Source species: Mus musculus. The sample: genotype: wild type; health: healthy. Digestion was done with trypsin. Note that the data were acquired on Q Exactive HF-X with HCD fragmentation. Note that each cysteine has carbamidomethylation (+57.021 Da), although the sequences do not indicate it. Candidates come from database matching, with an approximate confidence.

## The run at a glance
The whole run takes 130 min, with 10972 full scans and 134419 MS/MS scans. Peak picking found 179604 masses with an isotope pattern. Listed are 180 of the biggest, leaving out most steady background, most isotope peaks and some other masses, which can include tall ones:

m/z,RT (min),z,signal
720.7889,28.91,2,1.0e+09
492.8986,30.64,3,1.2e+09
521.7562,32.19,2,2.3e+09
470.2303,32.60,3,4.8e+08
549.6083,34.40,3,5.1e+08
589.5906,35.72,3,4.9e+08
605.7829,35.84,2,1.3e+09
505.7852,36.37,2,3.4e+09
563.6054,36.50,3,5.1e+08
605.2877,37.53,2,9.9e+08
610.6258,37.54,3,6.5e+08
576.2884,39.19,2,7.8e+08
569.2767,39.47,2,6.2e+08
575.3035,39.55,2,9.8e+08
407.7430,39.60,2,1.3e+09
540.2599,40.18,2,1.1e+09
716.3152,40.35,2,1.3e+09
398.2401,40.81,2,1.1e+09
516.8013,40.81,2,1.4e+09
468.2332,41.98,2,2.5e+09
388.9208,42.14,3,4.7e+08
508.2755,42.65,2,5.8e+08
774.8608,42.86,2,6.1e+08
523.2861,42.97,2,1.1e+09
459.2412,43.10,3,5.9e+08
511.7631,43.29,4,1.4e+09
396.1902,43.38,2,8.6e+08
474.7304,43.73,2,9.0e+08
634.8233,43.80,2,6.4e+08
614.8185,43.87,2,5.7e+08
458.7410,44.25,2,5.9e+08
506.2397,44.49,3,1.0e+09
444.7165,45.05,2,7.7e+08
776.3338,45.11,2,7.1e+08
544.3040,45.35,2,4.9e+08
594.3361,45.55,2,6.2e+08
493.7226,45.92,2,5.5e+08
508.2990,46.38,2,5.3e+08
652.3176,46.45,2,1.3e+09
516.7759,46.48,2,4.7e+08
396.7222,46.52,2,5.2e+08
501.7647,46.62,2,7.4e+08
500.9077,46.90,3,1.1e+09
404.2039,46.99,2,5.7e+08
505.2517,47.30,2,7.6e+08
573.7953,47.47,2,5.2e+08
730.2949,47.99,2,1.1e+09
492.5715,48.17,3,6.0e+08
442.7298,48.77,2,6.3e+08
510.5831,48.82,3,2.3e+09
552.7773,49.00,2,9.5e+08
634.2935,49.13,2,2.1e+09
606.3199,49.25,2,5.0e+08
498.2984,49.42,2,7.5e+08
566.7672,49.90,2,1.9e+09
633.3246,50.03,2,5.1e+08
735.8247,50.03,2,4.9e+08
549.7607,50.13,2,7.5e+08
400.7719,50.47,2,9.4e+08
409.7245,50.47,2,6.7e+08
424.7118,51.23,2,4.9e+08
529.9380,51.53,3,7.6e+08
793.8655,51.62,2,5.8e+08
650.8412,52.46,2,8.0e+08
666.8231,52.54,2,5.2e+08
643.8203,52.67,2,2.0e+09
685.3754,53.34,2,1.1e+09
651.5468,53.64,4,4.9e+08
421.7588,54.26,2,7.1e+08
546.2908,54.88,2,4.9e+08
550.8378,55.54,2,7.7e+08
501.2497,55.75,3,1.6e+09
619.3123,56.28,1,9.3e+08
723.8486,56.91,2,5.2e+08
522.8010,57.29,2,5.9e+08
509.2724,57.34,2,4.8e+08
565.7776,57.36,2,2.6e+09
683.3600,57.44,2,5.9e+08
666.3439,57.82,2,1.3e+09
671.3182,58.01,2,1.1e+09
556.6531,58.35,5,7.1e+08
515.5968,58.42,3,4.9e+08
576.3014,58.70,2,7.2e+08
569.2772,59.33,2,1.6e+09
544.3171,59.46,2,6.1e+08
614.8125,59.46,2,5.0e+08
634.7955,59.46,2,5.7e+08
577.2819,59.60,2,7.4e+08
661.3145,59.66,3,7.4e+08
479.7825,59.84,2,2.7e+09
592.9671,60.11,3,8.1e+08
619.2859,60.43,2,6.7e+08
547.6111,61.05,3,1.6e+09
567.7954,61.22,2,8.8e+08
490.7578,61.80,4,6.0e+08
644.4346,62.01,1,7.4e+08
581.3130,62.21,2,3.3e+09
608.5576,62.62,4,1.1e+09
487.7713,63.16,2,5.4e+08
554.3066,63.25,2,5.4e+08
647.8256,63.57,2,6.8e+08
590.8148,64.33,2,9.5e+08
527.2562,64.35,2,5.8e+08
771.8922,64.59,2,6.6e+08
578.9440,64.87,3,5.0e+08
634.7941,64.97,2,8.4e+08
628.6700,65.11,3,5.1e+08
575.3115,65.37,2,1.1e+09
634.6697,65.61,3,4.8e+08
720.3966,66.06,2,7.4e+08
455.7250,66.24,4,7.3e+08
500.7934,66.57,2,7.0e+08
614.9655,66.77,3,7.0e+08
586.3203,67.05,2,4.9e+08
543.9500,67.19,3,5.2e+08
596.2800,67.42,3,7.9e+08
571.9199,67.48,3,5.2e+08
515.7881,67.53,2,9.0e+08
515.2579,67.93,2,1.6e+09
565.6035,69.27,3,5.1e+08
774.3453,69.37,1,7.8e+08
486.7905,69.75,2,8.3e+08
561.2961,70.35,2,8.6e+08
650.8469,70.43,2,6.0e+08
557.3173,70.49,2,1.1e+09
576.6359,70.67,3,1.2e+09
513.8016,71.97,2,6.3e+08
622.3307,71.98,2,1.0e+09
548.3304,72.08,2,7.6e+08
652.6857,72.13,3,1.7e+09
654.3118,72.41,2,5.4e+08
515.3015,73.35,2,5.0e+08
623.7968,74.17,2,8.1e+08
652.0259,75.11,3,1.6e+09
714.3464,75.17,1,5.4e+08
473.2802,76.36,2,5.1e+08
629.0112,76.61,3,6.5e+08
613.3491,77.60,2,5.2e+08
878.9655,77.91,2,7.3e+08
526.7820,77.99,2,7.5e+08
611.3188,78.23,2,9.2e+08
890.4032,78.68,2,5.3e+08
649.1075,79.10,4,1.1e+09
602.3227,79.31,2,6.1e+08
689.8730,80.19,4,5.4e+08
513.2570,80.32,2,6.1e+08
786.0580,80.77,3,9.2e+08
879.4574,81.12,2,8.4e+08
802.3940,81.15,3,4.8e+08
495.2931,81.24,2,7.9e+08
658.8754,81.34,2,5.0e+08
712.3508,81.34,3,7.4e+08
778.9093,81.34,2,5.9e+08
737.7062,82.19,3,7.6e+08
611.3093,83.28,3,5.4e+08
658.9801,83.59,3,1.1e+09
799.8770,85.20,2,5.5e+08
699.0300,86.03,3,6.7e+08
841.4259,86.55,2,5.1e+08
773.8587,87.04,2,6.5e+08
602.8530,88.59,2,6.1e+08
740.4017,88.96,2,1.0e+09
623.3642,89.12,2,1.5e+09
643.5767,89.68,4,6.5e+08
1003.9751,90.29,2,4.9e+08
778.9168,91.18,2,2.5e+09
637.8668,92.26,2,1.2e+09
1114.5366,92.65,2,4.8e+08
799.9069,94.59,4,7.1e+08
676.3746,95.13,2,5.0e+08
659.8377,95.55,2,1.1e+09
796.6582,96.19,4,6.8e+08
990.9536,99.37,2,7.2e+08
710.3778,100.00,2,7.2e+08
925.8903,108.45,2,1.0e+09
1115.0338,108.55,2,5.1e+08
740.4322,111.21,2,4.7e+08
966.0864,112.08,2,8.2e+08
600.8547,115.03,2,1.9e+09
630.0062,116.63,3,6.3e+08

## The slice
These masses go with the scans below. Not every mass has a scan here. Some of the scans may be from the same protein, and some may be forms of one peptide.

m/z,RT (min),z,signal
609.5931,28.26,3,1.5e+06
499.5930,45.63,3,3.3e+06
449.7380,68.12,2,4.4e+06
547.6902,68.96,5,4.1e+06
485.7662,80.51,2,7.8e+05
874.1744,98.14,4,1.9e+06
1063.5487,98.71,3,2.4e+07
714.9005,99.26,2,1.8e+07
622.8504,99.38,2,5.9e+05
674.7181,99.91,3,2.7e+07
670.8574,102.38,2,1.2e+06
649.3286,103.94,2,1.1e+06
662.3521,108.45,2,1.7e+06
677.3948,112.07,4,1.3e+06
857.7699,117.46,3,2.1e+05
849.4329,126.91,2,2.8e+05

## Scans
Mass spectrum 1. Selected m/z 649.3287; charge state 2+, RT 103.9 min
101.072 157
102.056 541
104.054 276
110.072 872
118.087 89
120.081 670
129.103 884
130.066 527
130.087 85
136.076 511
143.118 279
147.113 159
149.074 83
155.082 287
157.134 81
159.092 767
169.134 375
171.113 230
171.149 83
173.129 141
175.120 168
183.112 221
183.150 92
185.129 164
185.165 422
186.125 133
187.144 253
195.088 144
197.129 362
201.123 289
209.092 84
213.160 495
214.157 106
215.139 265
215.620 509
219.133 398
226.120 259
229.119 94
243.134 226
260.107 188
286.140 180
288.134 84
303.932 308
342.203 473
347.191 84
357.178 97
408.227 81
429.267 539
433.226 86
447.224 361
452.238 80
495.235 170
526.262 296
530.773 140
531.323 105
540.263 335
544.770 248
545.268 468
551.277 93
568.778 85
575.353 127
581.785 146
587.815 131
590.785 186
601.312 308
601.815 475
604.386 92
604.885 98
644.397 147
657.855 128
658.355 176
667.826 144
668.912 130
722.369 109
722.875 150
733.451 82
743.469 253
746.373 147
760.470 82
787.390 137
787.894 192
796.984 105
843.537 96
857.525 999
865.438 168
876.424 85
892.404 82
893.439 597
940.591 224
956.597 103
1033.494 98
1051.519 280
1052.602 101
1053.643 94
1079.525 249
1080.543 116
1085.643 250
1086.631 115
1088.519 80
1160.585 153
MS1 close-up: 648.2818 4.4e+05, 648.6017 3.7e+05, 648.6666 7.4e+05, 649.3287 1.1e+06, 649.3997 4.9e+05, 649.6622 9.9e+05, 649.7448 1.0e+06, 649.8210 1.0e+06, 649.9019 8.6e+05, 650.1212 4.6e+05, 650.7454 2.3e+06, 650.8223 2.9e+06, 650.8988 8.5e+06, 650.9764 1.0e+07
Shortlist:
  HGTRFFFWTV	0.99
From: NADH dehydrogenase [ubiquinone] 1 alpha subcomplex subunit 8 (Ndufa8, Q9DCJ5)
Peaks accounted for: 110.07 is imm H; 118.09 is y(1); 120.08 is imm F; 159.09 is imm W; 195.09 is b(2); 201.12 is y(2)-H2O; 219.13 is y(2); 447.22 is b(7)^2; 452.24 is b(4); 540.26 is b(8)^2; 581.79 is b(9)-H2O^2; 590.79 is b(9)^2; 746.37 is b(6); 876.42 is b(7)-NH3; 893.44 is b(7); 1051.52 is a(8); 1079.53 is b(8); 1160.59 is y(9)
Likely interfering peptide: VLEVPPIVYLR, charge 2, m/z 649.40; its peaks: 175.12 is y(1); 213.16 is b(2); 342.20 is b(3); 760.47 is y(6); 857.53 is y(7); 956.60 is y(8)

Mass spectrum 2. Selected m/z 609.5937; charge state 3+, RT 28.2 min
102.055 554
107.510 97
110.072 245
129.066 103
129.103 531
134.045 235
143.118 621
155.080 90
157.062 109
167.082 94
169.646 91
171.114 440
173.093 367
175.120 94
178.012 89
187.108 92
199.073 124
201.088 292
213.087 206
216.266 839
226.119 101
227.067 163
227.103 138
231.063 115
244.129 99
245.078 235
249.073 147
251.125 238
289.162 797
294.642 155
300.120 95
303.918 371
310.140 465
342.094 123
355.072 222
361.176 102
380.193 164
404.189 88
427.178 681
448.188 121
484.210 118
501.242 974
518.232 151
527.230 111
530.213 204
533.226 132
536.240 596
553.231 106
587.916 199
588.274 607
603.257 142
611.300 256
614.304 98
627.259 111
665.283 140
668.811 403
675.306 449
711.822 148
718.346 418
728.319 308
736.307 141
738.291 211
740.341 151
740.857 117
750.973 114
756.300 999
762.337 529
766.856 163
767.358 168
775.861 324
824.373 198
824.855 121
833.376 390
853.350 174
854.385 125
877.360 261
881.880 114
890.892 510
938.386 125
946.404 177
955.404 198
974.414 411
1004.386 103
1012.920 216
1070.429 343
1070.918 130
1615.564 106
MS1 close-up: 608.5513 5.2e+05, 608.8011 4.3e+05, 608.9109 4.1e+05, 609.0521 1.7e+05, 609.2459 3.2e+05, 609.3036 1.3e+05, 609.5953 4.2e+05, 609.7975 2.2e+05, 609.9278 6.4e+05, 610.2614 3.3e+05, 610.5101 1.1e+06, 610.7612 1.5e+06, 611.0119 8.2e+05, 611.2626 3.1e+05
Shortlist:
  LEHSCEPPDSSSPDNR	0.99
From: Interleukin-1 receptor-associated kinase 4 (Irak4, Q8R4K2)
Peaks accounted for: 102.06 is imm E; 110.07 is imm H; 175.12 is y(1); 251.13 is y(4)^2; 289.16 is y(2); 294.64 is y(5)^2; 300.12 is internal PDS; 310.14 is internal PPD; 380.19 is b(3); 404.19 is y(3); 427.18 is b(7)^2; 484.21 is y(4)-NH3; 501.24 is y(4); 527.23 is y(10)-H2O^2; 536.24 is y(10)^2; 588.27 is y(5); 627.26 is b(5); 675.31 is y(6); 738.29 is b(6)-H2O; 756.30 is b(6); 762.34 is y(7); 853.35 is b(7); 877.36 is y(8); 974.41 is y(9)

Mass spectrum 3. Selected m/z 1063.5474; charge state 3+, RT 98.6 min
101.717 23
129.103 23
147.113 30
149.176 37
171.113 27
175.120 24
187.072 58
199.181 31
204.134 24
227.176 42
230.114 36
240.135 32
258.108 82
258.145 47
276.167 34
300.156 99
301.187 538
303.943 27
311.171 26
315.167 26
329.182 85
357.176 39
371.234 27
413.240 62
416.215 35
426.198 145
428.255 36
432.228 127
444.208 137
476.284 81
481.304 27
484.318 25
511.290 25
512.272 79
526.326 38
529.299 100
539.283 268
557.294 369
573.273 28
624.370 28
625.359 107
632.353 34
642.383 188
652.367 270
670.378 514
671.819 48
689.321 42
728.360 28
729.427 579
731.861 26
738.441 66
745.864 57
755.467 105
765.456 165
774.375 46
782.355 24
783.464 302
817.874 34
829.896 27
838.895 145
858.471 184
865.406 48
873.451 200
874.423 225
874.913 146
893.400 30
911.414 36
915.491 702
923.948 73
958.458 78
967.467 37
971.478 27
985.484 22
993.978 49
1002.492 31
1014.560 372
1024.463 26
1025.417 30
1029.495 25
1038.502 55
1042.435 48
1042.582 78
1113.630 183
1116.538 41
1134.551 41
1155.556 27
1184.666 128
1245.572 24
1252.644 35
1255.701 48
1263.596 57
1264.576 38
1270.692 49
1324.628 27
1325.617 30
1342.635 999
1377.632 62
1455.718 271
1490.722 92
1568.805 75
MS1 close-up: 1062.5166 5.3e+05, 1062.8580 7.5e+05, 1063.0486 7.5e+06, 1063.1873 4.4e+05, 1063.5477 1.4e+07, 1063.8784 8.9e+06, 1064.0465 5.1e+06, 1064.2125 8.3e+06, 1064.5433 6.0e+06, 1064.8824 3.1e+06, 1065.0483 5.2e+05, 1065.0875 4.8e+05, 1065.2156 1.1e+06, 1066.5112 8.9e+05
Shortlist:
  ILTVEDHYYEGGIGEAVSAAVVGEPGVTVTR	0.99
From: Transketolase (Tkt, P40142)
Peaks accounted for: 175.12 is y(1); 199.18 is a(2); 227.18 is b(2); 230.11 is internal SAA; 240.14 is internal AVS-H2O; 258.11 is internal GEA; 258.15 is internal AVS; 276.17 is y(2); 300.16 is internal IGE; 329.18 is internal AVSA; 357.18 is internal EGGI; 476.28 is y(4); 689.32 is b(12)^2; 729.43 is y(7); 745.86 is b(13)^2; 774.38 is b(14)^2; 829.90 is b(15)-H2O^2; 838.90 is b(15)^2; 858.47 is y(8); 865.41 is b(16)-H2O^2; 915.49 is y(9); 923.95 is b(17)^2; 958.46 is b(18)-H2O^2; 967.47 is b(18)^2; 971.48 is b(8); 993.98 is b(19)-H2O^2; 1014.56 is y(10); 1029.50 is b(20)-H2O^2; 1038.50 is b(20)^2; 1113.63 is y(11); 1116.54 is b(9)-H2O; 1134.55 is b(9); 1184.67 is y(12); 1245.57 is b(10)-H2O; 1255.70 is y(13); 1263.60 is b(10); 1377.63 is b(12); 1490.72 is b(13)

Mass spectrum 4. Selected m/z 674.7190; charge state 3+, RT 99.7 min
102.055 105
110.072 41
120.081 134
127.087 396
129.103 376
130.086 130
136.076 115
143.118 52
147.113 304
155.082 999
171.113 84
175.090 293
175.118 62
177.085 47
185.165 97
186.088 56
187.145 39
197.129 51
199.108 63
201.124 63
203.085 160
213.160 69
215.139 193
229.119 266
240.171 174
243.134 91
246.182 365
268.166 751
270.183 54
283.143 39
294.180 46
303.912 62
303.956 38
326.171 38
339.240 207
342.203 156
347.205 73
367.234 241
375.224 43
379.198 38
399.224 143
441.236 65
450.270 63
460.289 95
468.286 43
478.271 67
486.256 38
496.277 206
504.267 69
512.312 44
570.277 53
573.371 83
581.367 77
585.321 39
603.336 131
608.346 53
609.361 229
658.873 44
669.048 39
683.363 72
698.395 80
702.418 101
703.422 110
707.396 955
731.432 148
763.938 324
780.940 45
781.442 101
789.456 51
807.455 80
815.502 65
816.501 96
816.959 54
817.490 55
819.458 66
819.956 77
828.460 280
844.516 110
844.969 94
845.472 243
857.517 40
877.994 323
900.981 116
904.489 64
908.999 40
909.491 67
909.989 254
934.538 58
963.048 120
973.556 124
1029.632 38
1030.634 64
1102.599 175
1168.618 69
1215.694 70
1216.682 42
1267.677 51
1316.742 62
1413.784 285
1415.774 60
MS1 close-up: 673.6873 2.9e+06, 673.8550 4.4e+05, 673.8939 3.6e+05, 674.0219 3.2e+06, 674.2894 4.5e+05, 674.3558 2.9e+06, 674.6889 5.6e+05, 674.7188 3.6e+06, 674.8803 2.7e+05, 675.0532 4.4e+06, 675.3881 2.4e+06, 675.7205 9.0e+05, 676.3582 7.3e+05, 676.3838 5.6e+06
Shortlist:
  PGIVELPTLEELKVEEVK	0.99
From: NADH dehydrogenase [ubiquinone] 1 alpha subcomplex subunit 8 (Ndufa8, Q9DCJ5)
Peaks accounted for: 102.06 is imm E; 127.09 is a(2); 129.10 is y(1)-H2O; 130.09 is y(1)-NH3; 143.12 is internal GI-CO; 147.11 is y(1); 155.08 is b(2); 171.11 is internal GI; 185.17 is internal IV-CO; 187.15 is internal TL-CO; 197.13 is internal TL-H2O; 199.11 is internal PT; 201.12 is internal VE-CO; 213.16 is internal IV; 215.14 is internal TL; 229.12 is internal VE; 240.17 is a(3); 243.13 is internal EL; 246.18 is y(2); 268.17 is b(3); 270.18 is internal GIV; 339.24 is a(4); 342.20 is internal IVE; 367.23 is b(4); 375.22 is y(3); 399.22 is internal GIVE; 441.24 is internal ELPT; 468.29 is a(5); 478.27 is b(5)-H2O; 486.26 is y(4)-H2O; 496.28 is b(5); 504.27 is y(4); 570.28 is internal PTLEE; 581.37 is a(6); 585.32 is y(5)-H2O; 603.34 is y(5); 608.35 is y(10)^2; 609.36 is b(6); 658.87 is y(11)^2; 669.05 is precursor-NH3^3; 683.36 is internal PTLEEL; 698.40 is y(12)-H2O^2; 707.40 is y(12)^2; 731.43 is y(6); 763.94 is y(13)^2; 789.46 is b(8)-H2O; 807.46 is b(8); 819.46 is y(14)-H2O^2; 819.96 is y(14)-H2O^2 iso1; 828.46 is y(14)^2; 844.52 is y(7); 877.99 is y(15)^2; 934.54 is y(16)^2; 963.05 is y(17)^2; 973.56 is y(8); 1102.60 is y(9); 1215.69 is y(10); 1316.74 is y(11); 1413.78 is y(12)
Likely interfering peptide: AMEGAGTDEKTLIEILATR, charge 3, m/z 673.69; its peaks: 175.12 is y(1); 203.09 is b(2); 347.21 is y(3); 460.29 is y(4); 573.37 is y(5); 702.42 is y(6); 815.50 is y(7); 1029.63 is y(9)

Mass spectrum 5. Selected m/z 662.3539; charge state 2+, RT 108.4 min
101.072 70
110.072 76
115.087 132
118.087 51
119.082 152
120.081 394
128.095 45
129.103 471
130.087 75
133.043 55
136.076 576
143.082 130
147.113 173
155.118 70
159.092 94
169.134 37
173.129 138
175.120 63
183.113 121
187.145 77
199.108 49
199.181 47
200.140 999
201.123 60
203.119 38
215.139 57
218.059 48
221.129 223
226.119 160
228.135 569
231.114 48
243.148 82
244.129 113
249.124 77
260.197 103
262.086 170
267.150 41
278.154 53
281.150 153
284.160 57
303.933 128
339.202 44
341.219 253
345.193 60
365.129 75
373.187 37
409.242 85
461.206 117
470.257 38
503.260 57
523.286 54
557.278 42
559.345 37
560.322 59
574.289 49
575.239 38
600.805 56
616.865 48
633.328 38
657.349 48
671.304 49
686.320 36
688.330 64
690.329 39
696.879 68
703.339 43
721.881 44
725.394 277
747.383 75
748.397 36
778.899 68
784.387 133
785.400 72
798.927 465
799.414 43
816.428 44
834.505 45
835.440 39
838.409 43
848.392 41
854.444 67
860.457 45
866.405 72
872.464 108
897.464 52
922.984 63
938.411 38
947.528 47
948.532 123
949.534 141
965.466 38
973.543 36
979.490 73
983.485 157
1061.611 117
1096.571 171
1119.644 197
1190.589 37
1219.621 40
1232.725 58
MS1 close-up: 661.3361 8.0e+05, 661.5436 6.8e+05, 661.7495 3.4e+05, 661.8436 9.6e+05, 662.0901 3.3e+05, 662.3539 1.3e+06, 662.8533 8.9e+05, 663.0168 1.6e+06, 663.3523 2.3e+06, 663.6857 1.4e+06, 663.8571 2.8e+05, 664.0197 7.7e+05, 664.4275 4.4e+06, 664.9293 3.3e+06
Shortlist:
  NLIEW[Dioxidation]LNKYV	0.90
From: Carboxymethylenebutenolidase homolog (Cmbl, Q8R1G2)
Peaks accounted for: 118.09 is y(1); 136.08 is imm Y; 159.09 is imm W; 200.14 is a(2); 228.14 is b(2); 281.15 is y(2); 341.22 is b(3); 409.24 is y(3); 461.21 is internal IEW[Dioxidation]; 470.26 is b(4); 523.29 is y(4); 574.29 is internal LIEW[Dioxidation]; 671.30 is b(5)-NH3; 688.33 is b(5); 784.39 is b(6)-NH3; 854.44 is y(6); 965.47 is y(7)-H2O; 983.49 is y(7); 1096.57 is y(8)

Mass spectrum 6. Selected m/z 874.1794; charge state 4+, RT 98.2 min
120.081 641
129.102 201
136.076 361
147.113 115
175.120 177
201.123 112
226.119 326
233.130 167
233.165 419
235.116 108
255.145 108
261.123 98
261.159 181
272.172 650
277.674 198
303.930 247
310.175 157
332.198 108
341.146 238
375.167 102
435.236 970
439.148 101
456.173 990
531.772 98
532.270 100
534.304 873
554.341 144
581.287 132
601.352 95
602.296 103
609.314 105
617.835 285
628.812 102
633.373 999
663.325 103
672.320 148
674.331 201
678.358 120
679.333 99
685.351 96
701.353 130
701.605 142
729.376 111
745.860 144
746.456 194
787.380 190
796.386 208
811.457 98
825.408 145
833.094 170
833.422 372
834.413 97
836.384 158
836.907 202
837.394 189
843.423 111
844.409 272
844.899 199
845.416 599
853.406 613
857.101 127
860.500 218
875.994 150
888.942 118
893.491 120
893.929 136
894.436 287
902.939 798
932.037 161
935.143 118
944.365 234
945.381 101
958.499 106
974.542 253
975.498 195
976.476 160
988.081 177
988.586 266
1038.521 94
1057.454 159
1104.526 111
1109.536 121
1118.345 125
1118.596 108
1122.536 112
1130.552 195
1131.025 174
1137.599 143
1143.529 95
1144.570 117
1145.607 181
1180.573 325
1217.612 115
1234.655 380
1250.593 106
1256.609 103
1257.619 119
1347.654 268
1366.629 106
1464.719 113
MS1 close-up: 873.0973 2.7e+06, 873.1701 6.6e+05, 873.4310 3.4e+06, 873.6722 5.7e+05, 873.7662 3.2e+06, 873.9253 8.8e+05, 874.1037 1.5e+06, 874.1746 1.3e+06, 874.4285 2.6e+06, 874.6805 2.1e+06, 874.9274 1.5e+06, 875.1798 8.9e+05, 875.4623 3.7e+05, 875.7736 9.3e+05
Shortlist:
  LGCHLKDFGDLSFTNVPQDDPYNNLVVYPR	0.99
From: Arginase-2, mitochondrial (Arg2, O08691)
Peaks accounted for: 120.08 is imm F; 136.08 is imm Y; 175.12 is y(1); 201.12 is internal LS; 226.12 is internal PQ; 233.13 is internal PY-CO; 255.15 is y(2)-NH3; 261.12 is internal PY; 272.17 is y(2); 341.15 is internal PQD; 375.17 is internal PYN; 435.24 is y(3); 456.17 is internal PQDD; 534.30 is y(4); 581.29 is b(5); 602.30 is b(16)^3; 609.31 is y(10)-NH3^2; 617.84 is y(10)^2; 628.81 is b(11)^2; 633.37 is y(5); 663.33 is b(12)-H2O^2; 672.32 is b(12)^2; 745.86 is b(13)^2; 746.46 is y(6); 787.38 is b(14)-H2O^2; 796.39 is b(14)^2; 836.91 is y(14)-NH3^2; 844.90 is b(15)-NH3^2; 845.42 is y(14)^2; 853.41 is b(15)^2; 860.50 is y(7); 893.93 is b(16)-H2O^2; 894.44 is b(16)-H2O^2 iso1; 902.94 is b(16)^2; 974.54 is y(8); 1137.60 is y(9); 1143.53 is b(10); 1234.66 is y(10); 1256.61 is b(11); 1257.62 is b(11) iso1; 1464.72 is y(12)

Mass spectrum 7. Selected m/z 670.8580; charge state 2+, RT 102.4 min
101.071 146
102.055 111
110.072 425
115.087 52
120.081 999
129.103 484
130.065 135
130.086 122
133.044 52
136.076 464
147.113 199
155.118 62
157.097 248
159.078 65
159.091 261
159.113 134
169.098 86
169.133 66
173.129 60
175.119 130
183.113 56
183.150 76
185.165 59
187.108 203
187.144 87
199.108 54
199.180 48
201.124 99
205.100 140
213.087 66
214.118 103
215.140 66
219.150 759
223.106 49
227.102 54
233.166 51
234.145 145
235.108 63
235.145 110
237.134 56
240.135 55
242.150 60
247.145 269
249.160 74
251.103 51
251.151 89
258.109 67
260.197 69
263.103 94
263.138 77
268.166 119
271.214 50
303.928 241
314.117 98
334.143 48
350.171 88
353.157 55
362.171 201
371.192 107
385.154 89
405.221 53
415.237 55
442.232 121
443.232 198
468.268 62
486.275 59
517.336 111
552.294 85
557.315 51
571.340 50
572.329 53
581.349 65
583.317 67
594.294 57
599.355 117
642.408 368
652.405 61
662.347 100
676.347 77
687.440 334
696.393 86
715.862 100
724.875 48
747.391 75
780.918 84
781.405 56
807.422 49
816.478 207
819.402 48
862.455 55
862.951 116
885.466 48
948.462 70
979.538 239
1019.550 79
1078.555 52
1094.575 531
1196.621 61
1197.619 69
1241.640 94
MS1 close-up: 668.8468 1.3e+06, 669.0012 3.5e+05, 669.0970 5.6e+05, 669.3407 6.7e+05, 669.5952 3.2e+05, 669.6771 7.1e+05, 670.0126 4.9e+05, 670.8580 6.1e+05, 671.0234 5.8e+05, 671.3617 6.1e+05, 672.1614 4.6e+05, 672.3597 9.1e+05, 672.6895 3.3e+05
Shortlist:
  VFDYEGLGSLLK	0.99
From: Dedicator of cytokinesis protein 5 (Dock5, B2RY04)
Peaks accounted for: 102.06 is imm E; 120.08 is imm F; 129.10 is y(1)-H2O; 130.09 is y(1)-NH3; 136.08 is imm Y; 147.11 is y(1); 219.15 is a(2); 247.15 is b(2); 260.20 is y(2); 362.17 is b(3); 517.34 is y(5); 662.35 is precursor-NH3^2; 687.44 is y(7); 816.48 is y(8); 979.54 is y(9); 1094.58 is y(10); 1241.64 is y(11)

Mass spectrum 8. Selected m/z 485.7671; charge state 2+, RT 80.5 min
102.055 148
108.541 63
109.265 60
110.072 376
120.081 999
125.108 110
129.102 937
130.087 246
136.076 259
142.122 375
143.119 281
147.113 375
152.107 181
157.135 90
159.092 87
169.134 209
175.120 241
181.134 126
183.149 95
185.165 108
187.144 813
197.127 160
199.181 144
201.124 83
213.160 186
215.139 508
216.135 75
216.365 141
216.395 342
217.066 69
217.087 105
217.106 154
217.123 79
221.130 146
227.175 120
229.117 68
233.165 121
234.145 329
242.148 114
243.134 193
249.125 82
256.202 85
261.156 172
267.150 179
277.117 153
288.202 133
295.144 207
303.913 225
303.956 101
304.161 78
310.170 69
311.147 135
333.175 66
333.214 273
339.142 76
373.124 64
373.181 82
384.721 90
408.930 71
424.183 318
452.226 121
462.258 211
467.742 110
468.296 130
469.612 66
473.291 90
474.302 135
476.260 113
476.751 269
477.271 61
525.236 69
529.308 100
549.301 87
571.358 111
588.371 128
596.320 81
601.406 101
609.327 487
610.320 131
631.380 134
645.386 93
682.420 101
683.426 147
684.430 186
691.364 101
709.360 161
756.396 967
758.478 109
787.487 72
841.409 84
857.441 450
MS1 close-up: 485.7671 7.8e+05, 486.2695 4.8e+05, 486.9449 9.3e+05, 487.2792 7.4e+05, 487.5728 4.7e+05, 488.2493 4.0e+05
Shortlist:
  LTFFEVSK	0.99
From: Interferon-inducible protein AIM2 (Aim2, Q91VJ1)
Peaks accounted for: 102.06 is imm E; 120.08 is imm F; 129.10 is y(1)-H2O; 130.09 is y(1)-NH3; 147.11 is y(1); 187.14 is a(2); 197.13 is b(2)-H2O; 215.14 is b(2); 216.14 is y(2)-H2O; 234.15 is y(2); 333.21 is y(3); 462.26 is y(4); 525.24 is internal TFFE; 609.33 is y(5); 756.40 is y(6); 857.44 is y(7)

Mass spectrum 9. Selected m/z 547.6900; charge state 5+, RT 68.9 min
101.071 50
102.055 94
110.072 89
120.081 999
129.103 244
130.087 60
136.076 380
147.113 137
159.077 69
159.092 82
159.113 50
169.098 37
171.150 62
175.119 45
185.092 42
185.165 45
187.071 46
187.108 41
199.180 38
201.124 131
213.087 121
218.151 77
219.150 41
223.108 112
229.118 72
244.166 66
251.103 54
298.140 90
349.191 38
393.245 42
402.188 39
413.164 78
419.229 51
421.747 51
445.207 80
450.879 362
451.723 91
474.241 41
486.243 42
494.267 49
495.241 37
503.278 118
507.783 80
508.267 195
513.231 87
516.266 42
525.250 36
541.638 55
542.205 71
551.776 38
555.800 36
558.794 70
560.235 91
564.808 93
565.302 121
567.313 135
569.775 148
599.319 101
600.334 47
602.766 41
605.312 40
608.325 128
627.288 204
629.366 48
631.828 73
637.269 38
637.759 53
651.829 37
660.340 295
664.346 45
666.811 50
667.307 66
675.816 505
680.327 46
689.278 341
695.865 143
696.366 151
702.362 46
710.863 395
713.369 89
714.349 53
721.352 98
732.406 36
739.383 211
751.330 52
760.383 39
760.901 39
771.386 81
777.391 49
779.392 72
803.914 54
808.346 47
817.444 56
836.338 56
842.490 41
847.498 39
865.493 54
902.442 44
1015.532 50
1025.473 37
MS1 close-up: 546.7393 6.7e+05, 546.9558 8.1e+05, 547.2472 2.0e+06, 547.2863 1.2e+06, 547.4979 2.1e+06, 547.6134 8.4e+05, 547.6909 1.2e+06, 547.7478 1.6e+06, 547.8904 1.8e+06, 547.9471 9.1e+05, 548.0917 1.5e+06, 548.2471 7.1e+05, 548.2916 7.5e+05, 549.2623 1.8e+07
Shortlist:
  FKHSSTDVLLSVTGEQYGRPISGQK	0.99
From: Stromal cell-derived factor 2 (Sdf2, Q9DCT5)
Peaks accounted for: 101.07 is imm Q; 102.06 is imm E; 110.07 is imm H; 120.08 is imm F; 129.10 is y(1)-H2O; 130.09 is y(1)-NH3; 136.08 is imm Y; 147.11 is y(1); 402.19 is b(7)^2; 419.23 is y(4); 421.75 is y(8)^2; 451.72 is b(8)^2; 474.24 is y(13)^3; 494.27 is y(9)-H2O^2; 503.28 is y(9)^2; 508.27 is b(9)^2; 555.80 is b(10)-H2O^2; 558.79 is y(10)-NH3^2; 564.81 is b(10)^2; 567.31 is y(10)^2; 599.32 is b(11)-H2O^2; 608.33 is b(11)^2; 629.37 is y(6); 631.83 is y(11)^2; 651.83 is y(12)-NH3^2; 660.34 is y(12)^2; 702.36 is y(13)-NH3^2; 710.86 is y(13)^2; 803.91 is y(15)^2; 842.49 is y(8); 902.44 is b(8); 1015.53 is b(9)
Likely interfering peptide: FPAEDEFPDLSSHNNHMAK, charge 4, m/z 547.25; its peaks: 218.15 is y(2); 349.19 is y(3); 445.21 is b(4); 560.24 is b(5); 689.28 is b(6)

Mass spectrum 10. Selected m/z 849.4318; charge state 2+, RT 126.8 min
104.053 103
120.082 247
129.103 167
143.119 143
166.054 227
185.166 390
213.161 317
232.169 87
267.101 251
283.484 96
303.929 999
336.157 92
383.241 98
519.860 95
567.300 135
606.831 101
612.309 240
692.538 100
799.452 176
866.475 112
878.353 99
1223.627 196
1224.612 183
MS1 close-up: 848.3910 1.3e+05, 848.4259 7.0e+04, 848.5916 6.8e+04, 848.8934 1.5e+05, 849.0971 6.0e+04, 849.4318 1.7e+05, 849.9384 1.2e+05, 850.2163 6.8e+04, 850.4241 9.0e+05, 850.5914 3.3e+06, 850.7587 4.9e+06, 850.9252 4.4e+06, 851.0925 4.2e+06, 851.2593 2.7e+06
Shortlist:
  LVFDPMELSVLFCK	0.90
From: Dedicator of cytokinesis protein 5 (Dock5, B2RY04)
Peaks accounted for: 104.05 is imm M; 120.08 is imm F; 129.10 is y(1)-H2O; 185.17 is a(2); 213.16 is b(2); 567.30 is y(4); 612.31 is y(10)^2; 866.48 is y(7); 1223.63 is y(10)

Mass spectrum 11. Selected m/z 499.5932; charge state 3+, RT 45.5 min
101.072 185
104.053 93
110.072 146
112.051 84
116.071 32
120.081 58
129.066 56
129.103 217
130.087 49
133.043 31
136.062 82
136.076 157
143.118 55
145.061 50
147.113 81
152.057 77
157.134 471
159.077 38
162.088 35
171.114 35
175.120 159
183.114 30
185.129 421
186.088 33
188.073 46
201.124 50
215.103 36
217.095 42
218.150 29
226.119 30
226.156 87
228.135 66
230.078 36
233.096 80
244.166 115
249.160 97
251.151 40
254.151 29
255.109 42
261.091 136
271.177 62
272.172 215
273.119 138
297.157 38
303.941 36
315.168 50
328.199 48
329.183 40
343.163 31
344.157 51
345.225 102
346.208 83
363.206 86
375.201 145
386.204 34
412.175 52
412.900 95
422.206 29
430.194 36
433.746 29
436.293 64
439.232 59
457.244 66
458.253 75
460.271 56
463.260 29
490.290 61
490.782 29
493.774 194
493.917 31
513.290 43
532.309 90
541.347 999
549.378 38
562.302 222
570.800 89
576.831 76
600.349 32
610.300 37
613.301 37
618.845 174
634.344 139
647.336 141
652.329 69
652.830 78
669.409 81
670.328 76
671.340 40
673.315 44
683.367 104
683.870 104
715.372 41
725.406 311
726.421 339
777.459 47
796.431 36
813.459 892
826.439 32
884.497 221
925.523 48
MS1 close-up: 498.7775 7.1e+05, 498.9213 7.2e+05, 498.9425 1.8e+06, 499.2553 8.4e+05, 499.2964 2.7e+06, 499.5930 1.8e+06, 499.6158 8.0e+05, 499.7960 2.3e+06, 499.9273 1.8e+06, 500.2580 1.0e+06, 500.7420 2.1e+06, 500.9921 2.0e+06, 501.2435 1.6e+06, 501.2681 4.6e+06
Shortlist:
  MELHALSTGREPR	0.99
From: Proteasome subunit beta type-10 (Psmb10, O35955)
Peaks accounted for: 104.05 is imm M; 110.07 is imm H; 175.12 is y(1); 233.10 is a(2); 261.09 is b(2); 272.17 is y(2); 375.20 is y(10)^3; 412.90 is y(11)^3; 458.25 is y(8)^2; 493.77 is y(9)^2; 493.92 is precursor-NH3^3; 562.30 is y(10)^2; 613.30 is b(11)^2; 618.85 is y(11)^2; 652.83 is b(12)-H2O^2; 683.37 is y(12)^2; 683.87 is y(12)^2 iso1
Likely interfering peptide: KPPLLNNADSVQAK, charge 3, m/z 498.95; its peaks: 147.11 is y(1); 218.15 is y(2); 226.16 is b(2); 346.21 is y(3); 436.29 is b(4); 532.31 is y(5); 549.38 is b(5); 647.34 is y(6); 777.46 is b(7)

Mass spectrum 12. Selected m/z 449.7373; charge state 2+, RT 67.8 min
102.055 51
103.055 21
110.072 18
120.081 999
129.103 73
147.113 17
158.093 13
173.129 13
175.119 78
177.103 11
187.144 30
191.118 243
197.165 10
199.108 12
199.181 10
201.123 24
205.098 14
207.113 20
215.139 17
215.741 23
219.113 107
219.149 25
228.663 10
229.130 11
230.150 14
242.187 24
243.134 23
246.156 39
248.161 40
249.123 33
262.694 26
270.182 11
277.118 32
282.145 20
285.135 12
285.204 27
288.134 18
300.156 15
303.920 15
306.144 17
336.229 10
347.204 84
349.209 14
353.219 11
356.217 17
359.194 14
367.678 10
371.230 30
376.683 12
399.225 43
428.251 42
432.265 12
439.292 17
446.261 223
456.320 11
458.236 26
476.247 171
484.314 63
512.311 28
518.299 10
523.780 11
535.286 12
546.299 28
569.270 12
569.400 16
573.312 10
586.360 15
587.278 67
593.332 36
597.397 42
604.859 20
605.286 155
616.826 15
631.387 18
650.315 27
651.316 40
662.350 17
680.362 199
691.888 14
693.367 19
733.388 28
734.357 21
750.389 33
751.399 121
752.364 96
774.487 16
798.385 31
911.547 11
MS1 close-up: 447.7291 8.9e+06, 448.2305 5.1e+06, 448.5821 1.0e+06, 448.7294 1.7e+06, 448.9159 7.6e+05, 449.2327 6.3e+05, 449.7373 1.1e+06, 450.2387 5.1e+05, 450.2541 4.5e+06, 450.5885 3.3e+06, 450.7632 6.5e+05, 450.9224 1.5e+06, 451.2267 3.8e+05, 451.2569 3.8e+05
Shortlist:
  FASLFDAK	0.90
From: Nuclear receptor subfamily 1 group D member 2 (Nr1d2, Q60674)
Peaks accounted for: 120.08 is imm F; 129.10 is y(1)-H2O; 147.11 is y(1); 191.12 is a(2); 201.12 is y(2)-NH3; 219.11 is b(2); 288.13 is b(3)-H2O; 306.14 is b(3); 593.33 is y(5); 662.35 is y(6)-H2O; 680.36 is y(6); 733.39 is y(7)-H2O; 734.36 is b(7)-H2O; 751.40 is y(7); 752.36 is b(7)
Likely interfering peptide: LKELIFEETAR, charge 3, m/z 450.25; its peaks: 175.12 is y(1); 242.19 is b(2); 246.16 is y(2); 347.20 is y(3); 371.23 is b(3); 476.25 is y(4); 484.31 is b(4); 597.40 is b(5); 605.29 is y(5)

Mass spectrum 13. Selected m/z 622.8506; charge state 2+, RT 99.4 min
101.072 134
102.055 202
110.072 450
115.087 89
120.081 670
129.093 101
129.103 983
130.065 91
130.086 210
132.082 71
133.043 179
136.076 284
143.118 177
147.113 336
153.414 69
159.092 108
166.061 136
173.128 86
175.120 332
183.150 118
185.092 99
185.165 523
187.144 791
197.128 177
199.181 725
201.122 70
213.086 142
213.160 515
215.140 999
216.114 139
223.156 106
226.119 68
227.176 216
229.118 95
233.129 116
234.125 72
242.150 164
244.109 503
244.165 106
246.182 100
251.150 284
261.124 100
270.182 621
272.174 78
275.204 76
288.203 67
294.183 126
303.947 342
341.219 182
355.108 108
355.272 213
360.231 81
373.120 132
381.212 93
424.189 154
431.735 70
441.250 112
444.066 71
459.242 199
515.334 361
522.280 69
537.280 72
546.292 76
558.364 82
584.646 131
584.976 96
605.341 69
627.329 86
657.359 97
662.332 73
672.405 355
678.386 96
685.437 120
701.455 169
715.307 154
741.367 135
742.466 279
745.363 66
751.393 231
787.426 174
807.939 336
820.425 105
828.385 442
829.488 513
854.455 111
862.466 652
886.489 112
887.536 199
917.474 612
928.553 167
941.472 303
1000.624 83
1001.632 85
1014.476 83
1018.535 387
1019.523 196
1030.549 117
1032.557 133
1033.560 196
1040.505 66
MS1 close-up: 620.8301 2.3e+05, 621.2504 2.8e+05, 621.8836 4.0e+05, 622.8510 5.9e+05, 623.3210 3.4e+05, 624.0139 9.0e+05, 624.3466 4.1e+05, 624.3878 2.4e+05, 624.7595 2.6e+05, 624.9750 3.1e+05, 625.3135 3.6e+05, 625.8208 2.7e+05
Shortlist:
  TLIPYYISFK	0.99
From: Multimerin-1 (Mmrn1, B2RPV6)
Peaks accounted for: 120.08 is imm F; 129.10 is y(1)-H2O; 130.09 is y(1)-NH3; 136.08 is imm Y; 147.11 is y(1); 187.14 is a(2); 197.13 is b(2)-H2O; 215.14 is b(2); 294.18 is y(2); 381.21 is y(3); 424.19 is internal PYY; 459.24 is y(7)^2; 657.36 is y(5); 751.39 is b(6); 820.43 is y(6); 917.47 is y(7); 1030.55 is y(8)
Likely interfering peptide: ETCLNWFFK, charge 2, m/z 622.79; its peaks: 441.25 is y(3); 627.33 is y(4); 741.37 is y(5); 854.46 is y(6)

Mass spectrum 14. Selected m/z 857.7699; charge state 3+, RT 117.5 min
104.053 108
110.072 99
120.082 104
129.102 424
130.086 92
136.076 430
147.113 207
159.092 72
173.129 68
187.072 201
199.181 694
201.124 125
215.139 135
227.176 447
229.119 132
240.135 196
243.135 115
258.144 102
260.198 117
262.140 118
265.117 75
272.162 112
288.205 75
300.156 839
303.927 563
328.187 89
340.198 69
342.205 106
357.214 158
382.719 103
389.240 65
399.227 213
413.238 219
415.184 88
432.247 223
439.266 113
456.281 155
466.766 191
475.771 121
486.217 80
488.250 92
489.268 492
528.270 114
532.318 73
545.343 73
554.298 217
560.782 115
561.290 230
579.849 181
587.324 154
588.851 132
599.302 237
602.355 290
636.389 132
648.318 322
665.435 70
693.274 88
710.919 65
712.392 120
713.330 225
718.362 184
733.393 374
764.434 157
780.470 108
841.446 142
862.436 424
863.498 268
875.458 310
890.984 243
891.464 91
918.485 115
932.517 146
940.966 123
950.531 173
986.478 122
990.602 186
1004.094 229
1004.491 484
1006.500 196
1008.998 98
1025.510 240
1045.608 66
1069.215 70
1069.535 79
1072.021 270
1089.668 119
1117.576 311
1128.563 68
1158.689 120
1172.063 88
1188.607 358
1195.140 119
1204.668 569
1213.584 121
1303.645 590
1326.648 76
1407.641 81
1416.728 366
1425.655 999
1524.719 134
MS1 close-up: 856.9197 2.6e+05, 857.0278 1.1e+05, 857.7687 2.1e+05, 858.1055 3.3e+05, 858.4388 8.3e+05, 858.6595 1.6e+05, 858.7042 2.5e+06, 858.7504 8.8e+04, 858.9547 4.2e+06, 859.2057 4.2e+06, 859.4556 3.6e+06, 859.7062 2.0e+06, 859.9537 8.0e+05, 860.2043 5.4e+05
Shortlist:
  LVSLM[Oxidation]MVEKVPDSTYEMIGGLDK	0.90
  LVSLMM[Oxidation]VEKVPDSTYEMIGGLDK	0.10
These differ only in where the modification sits.
From: 26S proteasome regulatory subunit 8 (Psmc5, P62196)
Peaks accounted for (first sequence): 104.05 is imm M; 129.10 is y(1)-H2O; 130.09 is y(1)-NH3; 136.08 is imm Y; 147.11 is y(1); 262.14 is y(2); 357.21 is y(3)-H2O; 432.25 is y(4); 456.28 is internal VEKV; 489.27 is y(5); 602.36 is y(6); 693.27 is internal PDSTYE; 713.33 is y(13)^2; 733.39 is y(7); 862.44 is y(8); 940.97 is y(17)^2; 1006.50 is y(18)^2; 1025.51 is y(9); 1213.58 is y(11); 1407.64 is y(13)-H2O; 1425.66 is y(13); 1524.72 is y(14)

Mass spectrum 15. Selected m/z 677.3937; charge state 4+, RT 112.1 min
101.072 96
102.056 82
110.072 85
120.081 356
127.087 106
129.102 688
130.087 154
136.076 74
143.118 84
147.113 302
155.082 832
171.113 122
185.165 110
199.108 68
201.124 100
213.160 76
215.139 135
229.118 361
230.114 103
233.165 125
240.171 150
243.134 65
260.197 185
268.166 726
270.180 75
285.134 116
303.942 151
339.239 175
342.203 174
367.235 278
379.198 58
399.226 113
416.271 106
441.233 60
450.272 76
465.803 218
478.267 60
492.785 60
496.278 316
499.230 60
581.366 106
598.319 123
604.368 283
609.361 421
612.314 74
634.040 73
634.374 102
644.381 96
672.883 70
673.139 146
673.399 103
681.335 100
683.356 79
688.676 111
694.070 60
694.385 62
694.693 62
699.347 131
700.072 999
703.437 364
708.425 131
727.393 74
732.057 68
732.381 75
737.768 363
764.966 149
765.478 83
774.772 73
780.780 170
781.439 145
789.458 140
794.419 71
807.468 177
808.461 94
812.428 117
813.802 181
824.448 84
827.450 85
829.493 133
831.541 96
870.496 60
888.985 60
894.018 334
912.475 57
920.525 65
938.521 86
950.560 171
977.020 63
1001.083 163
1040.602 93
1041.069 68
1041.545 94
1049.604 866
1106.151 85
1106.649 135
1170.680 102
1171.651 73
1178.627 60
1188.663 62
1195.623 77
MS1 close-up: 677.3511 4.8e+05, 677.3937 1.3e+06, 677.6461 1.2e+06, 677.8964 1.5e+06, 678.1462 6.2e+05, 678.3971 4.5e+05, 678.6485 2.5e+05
Against scan 4, this peptide measures about 684.41 Da heavier. The peaks in common include scan 4's b(2), b(3), b(4), b(5), b(6), b(8) and y(1). Shifted by that mass, divided by the ion's charge: scan 4's y(10)^2 to 950.56 (y(17)^2 here), y(11)^2 to 1001.08 (y(18)^2 here), y(13)^2 to 1106.15 (y(20)^2 here), y(14)^2 to 1170.68 (y(21)^2 here).
Shortlist:
  PGIVELPTLEELKVEEVKVSSAVLK	0.99
From: NADH dehydrogenase [ubiquinone] 1 alpha subcomplex subunit 8 (Ndufa8, Q9DCJ5)
Peaks accounted for: 102.06 is imm E; 127.09 is a(2); 129.10 is y(1)-H2O; 130.09 is y(1)-NH3; 143.12 is internal GI-CO; 147.11 is y(1); 155.08 is b(2); 171.11 is internal GI; 185.17 is internal IV-CO; 199.11 is internal PT; 201.12 is internal VE-CO; 213.16 is internal IV; 215.14 is internal TL; 229.12 is internal VE; 240.17 is a(3); 243.13 is internal EL; 260.20 is y(2); 268.17 is b(3); 270.18 is internal GIV; 339.24 is a(4); 342.20 is internal IVE; 367.24 is b(4); 399.23 is internal GIVE; 416.27 is y(8)^2; 441.23 is internal ELPT; 465.80 is y(9)^2; 478.27 is b(5)-H2O; 496.28 is b(5); 581.37 is a(6); 604.37 is y(6); 609.36 is b(6); 634.04 is y(17)^3; 634.37 is y(17)^3 iso1; 644.38 is y(12)^2; 672.88 is precursor-H2O^4; 673.14 is precursor-NH3^4; 700.07 is y(19)^3; 703.44 is y(7); 708.43 is y(13)^2; 737.77 is y(20)^3; 764.97 is y(14)^2; 780.78 is y(21)^3; 789.46 is b(8)-H2O; 807.47 is b(8); 813.80 is y(22)^3; 829.49 is y(15)^2; 831.54 is y(8); 870.50 is y(24)^3; 888.99 is b(16)^2; 894.02 is y(16)^2; 938.52 is b(17)^2; 950.56 is y(17)^2; 1001.08 is y(18)^2; 1040.60 is y(19)-H2O^2; 1049.60 is b(10); 1106.15 is y(20)^2; 1106.65 is y(20)^2 iso1; 1170.68 is y(21)^2; 1171.65 is y(11)-NH3; 1178.63 is b(11)
Likely interfering peptide: FHVDISLTQFIQEYSHLQPGDHLTDVTLK, charge 5, m/z 677.15; its peaks: 285.13 is b(2); 499.23 is b(4); 612.31 is b(5); 699.35 is b(6); 812.43 is b(7); 1041.55 is b(9)

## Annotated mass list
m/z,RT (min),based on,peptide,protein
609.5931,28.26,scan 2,LEHSCEPPDSSSPDNR,Irak4
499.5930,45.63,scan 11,MELHALSTGREPR,Psmb10
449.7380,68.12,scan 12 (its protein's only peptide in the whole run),FASLFDAK,Nr1d2 (rests on one peptide)
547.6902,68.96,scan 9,FKHSSTDVLLSVTGEQYGRPISGQK,Sdf2
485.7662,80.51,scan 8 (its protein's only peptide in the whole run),LTFFEVSK,Aim2 (rests on one peptide)
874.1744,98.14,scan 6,LGCHLKDFGDLSFTNVPQDDPYNNLVVYPR,Arg2
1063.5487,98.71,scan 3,ILTVEDHYYEGGIGEAVSAAVVGEPGVTVTR,Tkt
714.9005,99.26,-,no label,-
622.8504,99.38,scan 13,TLIPYYISFK,Mmrn1
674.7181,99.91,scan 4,PGIVELPTLEELKVEEVK,Ndufa8
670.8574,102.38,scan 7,VFDYEGLGSLLK,Dock5
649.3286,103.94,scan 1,HGTRFFFWTV,Ndufa8
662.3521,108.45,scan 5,NLIEW[Dioxidation]LNKYV,Cmbl
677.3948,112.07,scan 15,PGIVELPTLEELKVEEVKVSSAVLK,Ndufa8
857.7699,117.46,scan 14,LVSLM[Oxidation]MVEKVPDSTYEMIGGLDK (site uncertain),Psmc5
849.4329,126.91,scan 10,LVFDPMELSVLFCK,Dock5

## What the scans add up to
- Scans 1, 4 and 15: 3 peptides of NADH dehydrogenase [ubiquinone] 1 alpha subcomplex subunit 8 (Ndufa8, Q9DCJ5). These scans cover residues 2-26 and 163-172 of its 172 residues.
- Scans 7 and 10: 2 peptides of Dedicator of cytokinesis protein 5 (Dock5, B2RY04). These scans cover residues 829-842 and 1332-1343 of its 1868 residues.